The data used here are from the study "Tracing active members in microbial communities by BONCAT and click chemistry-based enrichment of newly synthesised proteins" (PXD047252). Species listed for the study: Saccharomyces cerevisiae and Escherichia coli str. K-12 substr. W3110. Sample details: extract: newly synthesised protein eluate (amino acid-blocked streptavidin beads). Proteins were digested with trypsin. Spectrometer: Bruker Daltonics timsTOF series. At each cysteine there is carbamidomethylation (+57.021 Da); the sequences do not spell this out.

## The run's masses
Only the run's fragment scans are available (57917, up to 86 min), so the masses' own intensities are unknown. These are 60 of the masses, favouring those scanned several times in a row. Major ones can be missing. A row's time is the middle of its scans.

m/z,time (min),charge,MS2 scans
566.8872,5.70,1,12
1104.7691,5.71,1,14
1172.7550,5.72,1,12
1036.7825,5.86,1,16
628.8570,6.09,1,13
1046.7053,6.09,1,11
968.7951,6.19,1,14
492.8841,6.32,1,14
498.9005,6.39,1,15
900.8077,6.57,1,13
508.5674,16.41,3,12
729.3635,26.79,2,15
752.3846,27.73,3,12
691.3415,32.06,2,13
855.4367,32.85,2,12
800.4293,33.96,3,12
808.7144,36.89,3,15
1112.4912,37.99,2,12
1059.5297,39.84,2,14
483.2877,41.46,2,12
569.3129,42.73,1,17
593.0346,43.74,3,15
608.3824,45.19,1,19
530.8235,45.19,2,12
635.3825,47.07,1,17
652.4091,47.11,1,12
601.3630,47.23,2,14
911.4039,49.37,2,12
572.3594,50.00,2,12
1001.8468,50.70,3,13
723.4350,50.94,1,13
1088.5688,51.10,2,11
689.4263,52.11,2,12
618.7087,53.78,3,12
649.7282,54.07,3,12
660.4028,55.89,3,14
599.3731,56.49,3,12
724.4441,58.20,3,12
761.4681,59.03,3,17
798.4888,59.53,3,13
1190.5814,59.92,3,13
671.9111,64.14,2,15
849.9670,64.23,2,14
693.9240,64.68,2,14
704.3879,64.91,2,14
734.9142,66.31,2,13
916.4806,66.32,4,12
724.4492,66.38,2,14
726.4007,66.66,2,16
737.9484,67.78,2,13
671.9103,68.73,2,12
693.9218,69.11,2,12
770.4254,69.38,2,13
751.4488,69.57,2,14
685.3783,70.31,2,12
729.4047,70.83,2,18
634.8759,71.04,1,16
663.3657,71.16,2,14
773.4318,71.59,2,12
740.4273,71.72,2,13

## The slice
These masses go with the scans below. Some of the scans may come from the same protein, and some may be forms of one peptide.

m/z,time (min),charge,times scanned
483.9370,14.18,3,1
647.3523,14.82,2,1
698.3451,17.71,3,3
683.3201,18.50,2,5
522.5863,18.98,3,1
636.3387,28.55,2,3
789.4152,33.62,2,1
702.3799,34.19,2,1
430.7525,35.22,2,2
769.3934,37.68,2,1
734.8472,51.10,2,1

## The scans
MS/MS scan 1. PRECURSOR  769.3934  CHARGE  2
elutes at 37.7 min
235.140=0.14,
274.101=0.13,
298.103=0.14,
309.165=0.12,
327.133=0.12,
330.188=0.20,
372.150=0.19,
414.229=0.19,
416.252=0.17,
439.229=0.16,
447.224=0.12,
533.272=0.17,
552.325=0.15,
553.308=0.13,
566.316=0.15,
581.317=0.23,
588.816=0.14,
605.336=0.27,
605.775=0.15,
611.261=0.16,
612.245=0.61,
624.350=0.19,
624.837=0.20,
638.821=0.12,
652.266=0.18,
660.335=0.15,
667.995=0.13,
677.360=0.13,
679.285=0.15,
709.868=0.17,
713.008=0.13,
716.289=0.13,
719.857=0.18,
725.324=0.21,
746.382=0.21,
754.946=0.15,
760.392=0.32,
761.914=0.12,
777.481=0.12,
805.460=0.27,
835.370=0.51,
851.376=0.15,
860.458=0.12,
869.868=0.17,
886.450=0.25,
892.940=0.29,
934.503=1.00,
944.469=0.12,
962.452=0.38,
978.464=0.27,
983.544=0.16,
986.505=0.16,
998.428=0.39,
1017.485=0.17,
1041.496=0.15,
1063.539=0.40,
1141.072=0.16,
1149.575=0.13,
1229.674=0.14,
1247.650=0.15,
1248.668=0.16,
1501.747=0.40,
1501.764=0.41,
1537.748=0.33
Assignments: b6 at 605.336 | b8 at 805.460 | b9 at 934.503 | b10 at 1063.539 | b11(2+) at 588.816 | b12 at 1247.650 | b14(2+) at 709.868 | y3-NH3 at 274.101 | b3-H2O at 330.188 | b12-H2O at 1229.674 | precursor-H2O(2+) at 760.392
Ranked matches: {"HPLAVSSLEELANGT": 0.99}
Source protein: 2-oxoglutarate dehydrogenase E1 component (sucA, P0AFG5)

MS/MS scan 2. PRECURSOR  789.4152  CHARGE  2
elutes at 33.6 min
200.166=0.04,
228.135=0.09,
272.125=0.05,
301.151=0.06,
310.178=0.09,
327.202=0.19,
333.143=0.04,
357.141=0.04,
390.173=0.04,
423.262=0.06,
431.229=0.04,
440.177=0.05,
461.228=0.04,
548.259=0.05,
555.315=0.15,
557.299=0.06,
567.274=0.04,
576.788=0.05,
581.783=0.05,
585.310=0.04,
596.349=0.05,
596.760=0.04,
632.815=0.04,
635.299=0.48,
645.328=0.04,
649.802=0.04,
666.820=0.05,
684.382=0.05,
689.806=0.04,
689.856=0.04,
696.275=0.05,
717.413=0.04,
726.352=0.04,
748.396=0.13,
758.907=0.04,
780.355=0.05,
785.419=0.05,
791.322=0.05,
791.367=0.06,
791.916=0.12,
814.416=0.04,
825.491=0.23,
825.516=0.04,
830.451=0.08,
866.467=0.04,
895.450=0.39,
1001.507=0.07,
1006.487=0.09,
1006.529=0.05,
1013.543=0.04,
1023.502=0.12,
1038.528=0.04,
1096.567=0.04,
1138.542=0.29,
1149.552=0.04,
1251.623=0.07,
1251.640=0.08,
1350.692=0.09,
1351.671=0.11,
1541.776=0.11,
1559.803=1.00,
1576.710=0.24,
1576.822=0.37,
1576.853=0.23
Assignments: y4 at 461.228 | y5 at 548.259 | y6 at 635.299 | y7 at 748.396 | y8 at 895.450 | y9 at 1023.502 | y10 at 1138.542 | y11 at 1251.623 | y12 at 1350.692 | b2 at 228.135 | b3 at 327.202 | b5 at 555.315 | b7 at 830.451 | y9-NH3 at 1006.487 | b3-NH3 at 310.178 | b4-NH3 at 423.262 | b9-NH3 at 1013.543
Ranked matches: {"QVVIDQFISSGEQK": 0.99}
Source protein: 2-oxoglutarate dehydrogenase E1 component (sucA, P0AFG5)

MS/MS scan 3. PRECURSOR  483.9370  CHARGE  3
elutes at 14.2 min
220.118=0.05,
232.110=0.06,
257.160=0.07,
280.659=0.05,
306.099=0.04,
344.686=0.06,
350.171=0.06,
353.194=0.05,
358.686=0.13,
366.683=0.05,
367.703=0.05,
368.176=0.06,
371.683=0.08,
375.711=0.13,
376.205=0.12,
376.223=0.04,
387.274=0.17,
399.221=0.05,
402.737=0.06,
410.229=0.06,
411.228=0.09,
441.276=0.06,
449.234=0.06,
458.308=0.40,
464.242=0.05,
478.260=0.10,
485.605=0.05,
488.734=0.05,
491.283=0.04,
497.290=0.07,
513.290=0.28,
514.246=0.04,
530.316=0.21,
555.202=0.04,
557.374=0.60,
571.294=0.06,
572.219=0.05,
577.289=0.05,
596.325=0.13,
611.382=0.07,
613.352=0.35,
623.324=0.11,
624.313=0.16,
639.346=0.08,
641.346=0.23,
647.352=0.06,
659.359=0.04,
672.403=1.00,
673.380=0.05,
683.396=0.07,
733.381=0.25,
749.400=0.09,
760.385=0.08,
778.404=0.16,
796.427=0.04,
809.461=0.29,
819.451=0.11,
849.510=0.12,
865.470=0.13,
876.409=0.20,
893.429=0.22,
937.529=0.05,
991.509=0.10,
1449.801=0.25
Assignments: y3 at 387.274 | y4 at 458.308 | y5 at 557.374 | y6 at 672.403 | y7 at 809.461 | y8 at 937.529 | y11(2+) at 647.352 | b4 at 513.290 | b5 at 641.346 | b6 at 778.404 | b7 at 893.429 | y2-NH3 at 257.160 | y4-NH3 at 441.276 | b5-NH3 at 624.313 | b6-H2O at 760.385 | b7-NH3 at 876.409 | a5 at 613.352 | precursor-NH3(3+) at 478.260 | precursor at 1449.801 | internal-DVAI at 399.221
Ranked matches: {"RKNNQHDVAIVR": 0.99}
Source protein: 2-oxoglutarate dehydrogenase E1 component (sucA, P0AFG5)

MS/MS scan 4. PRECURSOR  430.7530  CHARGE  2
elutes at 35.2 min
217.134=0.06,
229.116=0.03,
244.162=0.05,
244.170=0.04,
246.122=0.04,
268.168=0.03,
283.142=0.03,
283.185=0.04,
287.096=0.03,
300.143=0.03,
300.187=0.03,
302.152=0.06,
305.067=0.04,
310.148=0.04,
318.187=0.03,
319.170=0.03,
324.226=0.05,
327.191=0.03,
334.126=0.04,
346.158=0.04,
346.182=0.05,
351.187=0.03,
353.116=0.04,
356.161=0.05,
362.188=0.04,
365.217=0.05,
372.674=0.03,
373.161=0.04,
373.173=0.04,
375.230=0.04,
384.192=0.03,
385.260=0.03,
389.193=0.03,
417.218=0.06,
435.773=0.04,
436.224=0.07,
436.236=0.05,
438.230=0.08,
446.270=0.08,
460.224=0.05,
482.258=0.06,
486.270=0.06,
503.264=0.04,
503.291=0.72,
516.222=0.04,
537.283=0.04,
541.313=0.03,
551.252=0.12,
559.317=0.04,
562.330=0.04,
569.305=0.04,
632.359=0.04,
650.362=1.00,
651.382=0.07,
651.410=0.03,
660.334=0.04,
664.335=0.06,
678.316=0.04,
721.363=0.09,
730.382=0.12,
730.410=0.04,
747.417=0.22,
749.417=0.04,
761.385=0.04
Assignments: y3 at 375.230 | y4 at 446.270 | y5 at 503.291 | y6 at 650.362 | y7 at 747.417 | b5 at 486.270 | y6-H2O at 632.359 | y7-NH3 at 730.382 | internal-PFG at 302.152
Ranked matches: {"IPFGASLR": 0.99}
Source protein: 2-oxoglutarate dehydrogenase E1 component (sucA, P0AFG5)

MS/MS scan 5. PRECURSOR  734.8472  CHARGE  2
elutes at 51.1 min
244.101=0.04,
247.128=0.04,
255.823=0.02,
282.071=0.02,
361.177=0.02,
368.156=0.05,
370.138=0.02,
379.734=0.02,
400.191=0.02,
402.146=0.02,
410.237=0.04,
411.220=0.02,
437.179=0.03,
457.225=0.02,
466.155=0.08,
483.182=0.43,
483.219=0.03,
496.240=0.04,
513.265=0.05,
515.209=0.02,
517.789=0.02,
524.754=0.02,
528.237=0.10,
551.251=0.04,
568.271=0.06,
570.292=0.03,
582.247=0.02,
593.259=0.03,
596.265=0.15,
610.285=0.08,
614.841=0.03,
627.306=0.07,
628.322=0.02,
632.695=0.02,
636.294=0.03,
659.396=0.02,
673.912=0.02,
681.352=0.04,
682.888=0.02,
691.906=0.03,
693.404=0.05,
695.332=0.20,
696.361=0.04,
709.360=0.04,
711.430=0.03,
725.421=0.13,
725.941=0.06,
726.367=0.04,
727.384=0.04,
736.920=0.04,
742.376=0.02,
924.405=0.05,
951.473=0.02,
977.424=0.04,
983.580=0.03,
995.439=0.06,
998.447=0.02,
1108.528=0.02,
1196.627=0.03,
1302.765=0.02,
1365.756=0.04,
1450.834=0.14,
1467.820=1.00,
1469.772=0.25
Assignments: y2 at 247.128 | b3 at 368.156 | b4 at 483.182 | b5 at 596.265 | b6 at 695.332 | b8 at 924.405 | b9 at 995.439 | b10 at 1108.528 | y4-NH3 at 457.225 | b4-NH3 at 466.155 | b9-H2O at 977.424 | a5 at 568.271
Ranked matches: {"[Gln->pyro-Glu]-QQQDLVNDALNVE": 0.99}
Source protein: 2-oxoglutarate dehydrogenase E1 component (sucA, P0AFG5)

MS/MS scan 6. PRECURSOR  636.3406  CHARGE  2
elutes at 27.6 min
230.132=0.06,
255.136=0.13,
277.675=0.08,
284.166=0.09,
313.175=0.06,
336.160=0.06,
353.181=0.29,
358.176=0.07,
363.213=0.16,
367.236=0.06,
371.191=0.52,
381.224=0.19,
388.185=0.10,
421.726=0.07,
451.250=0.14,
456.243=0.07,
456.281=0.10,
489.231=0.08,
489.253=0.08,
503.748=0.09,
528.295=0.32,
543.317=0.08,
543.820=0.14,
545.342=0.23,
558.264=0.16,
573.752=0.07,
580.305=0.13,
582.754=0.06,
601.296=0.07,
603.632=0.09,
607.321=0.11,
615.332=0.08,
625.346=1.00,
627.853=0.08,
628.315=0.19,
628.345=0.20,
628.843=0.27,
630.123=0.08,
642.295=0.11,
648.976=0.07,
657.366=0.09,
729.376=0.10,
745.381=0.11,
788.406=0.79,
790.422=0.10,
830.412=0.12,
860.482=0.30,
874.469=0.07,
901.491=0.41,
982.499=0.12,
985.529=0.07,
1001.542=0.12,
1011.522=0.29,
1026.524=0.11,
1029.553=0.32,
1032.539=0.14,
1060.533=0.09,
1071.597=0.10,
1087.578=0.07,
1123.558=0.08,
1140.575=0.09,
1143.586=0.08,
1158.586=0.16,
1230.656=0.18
Assignments: y3 at 381.224 | y4 at 528.295 | y5 at 625.346 | y5(2+) at 313.175 | y6 at 788.406 | y7 at 901.491 | y7(2+) at 451.250 | y8 at 1029.553 | y9 at 1158.586 | b3 at 371.191 | y3-H2O at 363.213 | y9-H2O at 1140.575 | b3-H2O at 353.181
Ranked matches: {"IEQLYPFPHK": 0.99}
Source protein: 2-oxoglutarate dehydrogenase E1 component (sucA, P0AFG5)

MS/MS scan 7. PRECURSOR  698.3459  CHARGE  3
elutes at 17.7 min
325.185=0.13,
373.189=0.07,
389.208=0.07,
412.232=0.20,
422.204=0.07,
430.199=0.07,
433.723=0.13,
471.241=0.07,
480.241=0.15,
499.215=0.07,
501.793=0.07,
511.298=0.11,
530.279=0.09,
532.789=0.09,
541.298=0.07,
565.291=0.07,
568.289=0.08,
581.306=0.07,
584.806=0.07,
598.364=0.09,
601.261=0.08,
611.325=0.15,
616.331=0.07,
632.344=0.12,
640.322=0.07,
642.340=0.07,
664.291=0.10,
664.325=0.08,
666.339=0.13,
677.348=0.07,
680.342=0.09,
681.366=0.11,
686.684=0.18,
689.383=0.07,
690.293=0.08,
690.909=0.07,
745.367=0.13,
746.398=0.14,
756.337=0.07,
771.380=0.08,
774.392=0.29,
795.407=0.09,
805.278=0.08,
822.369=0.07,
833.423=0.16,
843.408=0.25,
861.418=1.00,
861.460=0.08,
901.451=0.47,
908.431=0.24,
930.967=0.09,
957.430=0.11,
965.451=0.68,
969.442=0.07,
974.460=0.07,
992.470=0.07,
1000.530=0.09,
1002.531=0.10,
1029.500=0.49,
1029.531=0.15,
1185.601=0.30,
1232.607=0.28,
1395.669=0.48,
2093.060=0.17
Assignments: y3 at 412.232 | y4 at 511.298 | y6 at 745.367 | y6(2+) at 373.189 | y7 at 908.431 | y8 at 965.451 | y10(2+) at 568.289 | y11 at 1232.607 | y17(2+) at 901.451 | b6 at 616.331 | b8 at 774.392 | b9 at 861.418 | b11 at 1029.500 | b13 at 1185.601 | y5-NH3 at 581.306 | y6-CH4SO at 681.366 | b9-H2O at 843.408 | b9-H2O(2+) at 422.204 | a8 at 746.398 | a9 at 833.423 | internal-PAVG at 325.185
Ranked matches: {"YAGRPASASPAVGYM[Oxidation]SVHQK": 0.99}
Source protein: 2-oxoglutarate dehydrogenase E1 component (sucA, P0AFG5)

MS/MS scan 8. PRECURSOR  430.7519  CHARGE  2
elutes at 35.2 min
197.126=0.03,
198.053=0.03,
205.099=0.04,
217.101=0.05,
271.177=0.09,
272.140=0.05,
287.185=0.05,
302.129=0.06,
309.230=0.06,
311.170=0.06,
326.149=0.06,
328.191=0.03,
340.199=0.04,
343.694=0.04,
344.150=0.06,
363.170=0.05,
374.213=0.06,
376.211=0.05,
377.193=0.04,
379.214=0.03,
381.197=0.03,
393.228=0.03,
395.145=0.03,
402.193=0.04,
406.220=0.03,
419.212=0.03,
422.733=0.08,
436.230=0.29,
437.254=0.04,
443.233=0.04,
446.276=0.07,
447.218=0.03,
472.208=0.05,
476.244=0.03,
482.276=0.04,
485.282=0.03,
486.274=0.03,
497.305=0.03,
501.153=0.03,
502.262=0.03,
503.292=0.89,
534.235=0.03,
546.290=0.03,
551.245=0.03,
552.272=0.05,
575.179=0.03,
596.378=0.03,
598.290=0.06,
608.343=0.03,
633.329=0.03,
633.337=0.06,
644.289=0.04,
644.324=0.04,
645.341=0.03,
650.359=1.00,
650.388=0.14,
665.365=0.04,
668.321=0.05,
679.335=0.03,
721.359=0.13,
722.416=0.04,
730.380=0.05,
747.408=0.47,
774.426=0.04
The same precursor as scan 4 and at about the same time. The peaks in common include that scan's b5, y4, y5, y6 and y7.
Assignments: y4 at 446.276 | y5 at 503.292 | y6 at 650.359 | y7 at 747.408 | y7(2+) at 374.213 | b5 at 486.274 | y2-NH3 at 271.177 | y5-H2O at 485.282 | y6-NH3 at 633.337 | y7-NH3 at 730.380 | b3-H2O at 340.199 | internal-FG at 205.099 | internal-FGAS at 363.170
Ranked matches: {"IPFGASLR": 0.99}
Source protein: 2-oxoglutarate dehydrogenase E1 component (sucA, P0AFG5)

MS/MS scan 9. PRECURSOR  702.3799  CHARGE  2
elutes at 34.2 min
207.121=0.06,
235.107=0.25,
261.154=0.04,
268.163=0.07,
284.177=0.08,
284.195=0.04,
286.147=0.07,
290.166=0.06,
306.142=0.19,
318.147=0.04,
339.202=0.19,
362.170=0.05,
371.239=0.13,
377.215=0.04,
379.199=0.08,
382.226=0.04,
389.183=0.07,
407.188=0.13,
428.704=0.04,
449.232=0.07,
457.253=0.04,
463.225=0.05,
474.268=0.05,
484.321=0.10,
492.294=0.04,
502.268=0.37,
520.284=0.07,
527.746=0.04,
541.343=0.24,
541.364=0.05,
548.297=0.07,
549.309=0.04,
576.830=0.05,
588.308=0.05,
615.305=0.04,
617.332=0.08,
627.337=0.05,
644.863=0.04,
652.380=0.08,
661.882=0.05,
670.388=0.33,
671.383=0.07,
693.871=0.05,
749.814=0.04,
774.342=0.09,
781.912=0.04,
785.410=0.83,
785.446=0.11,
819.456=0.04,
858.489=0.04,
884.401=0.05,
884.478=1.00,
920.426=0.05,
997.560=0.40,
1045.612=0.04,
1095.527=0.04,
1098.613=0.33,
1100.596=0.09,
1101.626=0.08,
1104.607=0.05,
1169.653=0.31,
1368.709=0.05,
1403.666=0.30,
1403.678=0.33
Assignments: y3 at 371.239 | y4 at 484.321 | y5 at 541.343 | y6 at 670.388 | y7 at 785.410 | y8 at 884.478 | y9 at 997.560 | y10 at 1098.613 | y11 at 1169.653 | b2 at 235.107 | b3 at 306.142 | b4 at 407.188 | b5 at 520.284 | b9 at 920.426 | y6-H2O at 652.380 | b4-H2O at 389.183 | b5-H2O at 502.268 | a4 at 379.199 | precursor-NH3(2+) at 693.871 | internal-GIP at 268.163
Ranked matches: {"AYATLVDEGIPVR": 0.99}
Source protein: 2-oxoglutarate dehydrogenase E1 component (sucA, P0AFG5)

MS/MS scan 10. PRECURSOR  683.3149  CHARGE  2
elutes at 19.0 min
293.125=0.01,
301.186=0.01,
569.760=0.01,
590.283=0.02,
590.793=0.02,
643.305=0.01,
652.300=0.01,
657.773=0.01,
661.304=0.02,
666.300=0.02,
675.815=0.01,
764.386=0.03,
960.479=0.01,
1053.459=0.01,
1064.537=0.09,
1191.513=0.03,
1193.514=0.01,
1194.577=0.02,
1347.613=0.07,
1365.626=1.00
Assignments: y6 at 764.386 | y9 at 1064.537 | y10(2+) at 590.283 | b11 at 1191.513 | y8-NH3 at 960.479 | precursor at 1365.626
Ranked matches: {"GEDSGRGTFFHR": 0.90}
Source protein: 2-oxoglutarate dehydrogenase E1 component (sucA, P0AFG5)

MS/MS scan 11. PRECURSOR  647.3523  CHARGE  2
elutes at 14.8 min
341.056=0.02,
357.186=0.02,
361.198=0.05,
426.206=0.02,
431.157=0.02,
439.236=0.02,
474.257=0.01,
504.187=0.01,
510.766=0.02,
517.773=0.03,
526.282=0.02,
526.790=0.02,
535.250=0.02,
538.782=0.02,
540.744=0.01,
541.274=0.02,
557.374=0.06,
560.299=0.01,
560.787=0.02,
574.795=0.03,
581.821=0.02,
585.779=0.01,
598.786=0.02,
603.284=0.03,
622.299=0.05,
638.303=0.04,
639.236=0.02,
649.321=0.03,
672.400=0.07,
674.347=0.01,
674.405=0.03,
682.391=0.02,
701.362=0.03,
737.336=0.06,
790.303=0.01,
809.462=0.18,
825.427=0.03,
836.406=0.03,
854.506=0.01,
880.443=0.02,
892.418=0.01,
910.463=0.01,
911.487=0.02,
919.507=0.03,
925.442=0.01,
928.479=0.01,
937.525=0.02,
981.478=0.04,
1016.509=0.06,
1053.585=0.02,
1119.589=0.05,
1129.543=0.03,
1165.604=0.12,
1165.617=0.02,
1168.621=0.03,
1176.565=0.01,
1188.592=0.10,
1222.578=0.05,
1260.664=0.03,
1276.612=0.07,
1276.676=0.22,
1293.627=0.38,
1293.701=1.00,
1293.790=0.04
Relative to scan 3, the neutral mass is about 156.10 Da lighter. The peaks in common include scan 3's y5, y6, y7 and y8. Moved by the same mass: scan 3's b4 to 357.186 (b3 here), b6 to 622.299 (b5 here), b7 to 737.336 (b6 here).
Assignments: y5 at 557.374 | y6 at 672.400 | y7 at 809.462 | y8 at 937.525 | y9(2+) at 526.282 | y10 at 1165.604 | b3 at 357.186 | b5 at 622.299 | b6 at 737.336 | b7 at 836.406 | b9(2+) at 510.766 | b10 at 1119.589 | b10(2+) at 560.299 | y8-H2O at 919.507 | y9-NH3(2+) at 517.773 | y10-NH3(2+) at 574.795 | precursor at 1293.701
Ranked matches: {"KNNQHDVAIVR": 0.99}
Source protein: 2-oxoglutarate dehydrogenase E1 component (sucA, P0AFG5)

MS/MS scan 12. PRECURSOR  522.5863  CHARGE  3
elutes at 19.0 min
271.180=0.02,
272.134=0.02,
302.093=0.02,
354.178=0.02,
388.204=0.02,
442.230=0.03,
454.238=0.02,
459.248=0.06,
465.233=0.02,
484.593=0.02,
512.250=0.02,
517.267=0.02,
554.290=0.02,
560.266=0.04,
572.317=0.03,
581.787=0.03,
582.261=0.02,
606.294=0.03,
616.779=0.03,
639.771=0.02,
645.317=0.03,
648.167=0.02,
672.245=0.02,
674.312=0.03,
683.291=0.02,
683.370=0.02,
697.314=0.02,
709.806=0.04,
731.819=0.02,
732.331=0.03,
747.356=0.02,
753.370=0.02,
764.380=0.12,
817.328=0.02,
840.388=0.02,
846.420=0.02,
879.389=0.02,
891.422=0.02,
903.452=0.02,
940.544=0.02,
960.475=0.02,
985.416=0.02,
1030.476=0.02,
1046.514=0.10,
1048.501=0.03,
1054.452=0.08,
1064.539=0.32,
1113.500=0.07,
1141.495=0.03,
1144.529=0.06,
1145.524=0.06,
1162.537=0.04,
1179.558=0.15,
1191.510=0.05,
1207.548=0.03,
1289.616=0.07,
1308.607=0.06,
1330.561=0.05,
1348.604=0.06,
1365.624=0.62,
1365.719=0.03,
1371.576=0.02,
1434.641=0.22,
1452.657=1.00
Assignments: y3 at 459.248 | y5(2+) at 354.178 | y6 at 764.380 | y9 at 1064.539 | y10 at 1179.558 | y11 at 1308.607 | y12 at 1365.624 | y13 at 1452.657 | y6-NH3 at 747.356 | y7-NH3 at 903.452 | y8-NH3 at 960.475 | y9-H2O at 1046.514 | y10-NH3 at 1162.537 | y12-NH3 at 1348.604 | y12-H2O(2+) at 674.312 | y13-H2O at 1434.641
Ranked matches: {"LSGEDSGRGTFFHR": 0.99}
Source protein: 2-oxoglutarate dehydrogenase E1 component (sucA, P0AFG5)

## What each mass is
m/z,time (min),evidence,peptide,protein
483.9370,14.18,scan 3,RKNNQHDVAIVR,sucA
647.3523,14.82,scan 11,KNNQHDVAIVR,sucA
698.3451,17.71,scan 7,YAGRPASASPAVGYM[Oxidation]SVHQK,sucA
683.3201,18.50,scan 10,GEDSGRGTFFHR,sucA
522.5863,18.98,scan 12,LSGEDSGRGTFFHR,sucA
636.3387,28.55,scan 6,IEQLYPFPHK,sucA
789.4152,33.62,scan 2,QVVIDQFISSGEQK,sucA
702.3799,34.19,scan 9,AYATLVDEGIPVR,sucA
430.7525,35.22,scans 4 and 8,IPFGASLR,sucA
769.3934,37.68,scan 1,HPLAVSSLEELANGT,sucA
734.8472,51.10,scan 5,[Gln->pyro-Glu]-QQQDLVNDALNVE,sucA

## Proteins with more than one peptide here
- Scans 1, 2, 3, 4, 5, 6, 7, 8, 9, 10, 11 and 12: 11 peptides of 2-oxoglutarate dehydrogenase E1 component (sucA, P0AFG5). These scans cover residues 600-626, 694-707, 784-798, 833-854 and 893-933 of its 933 residues.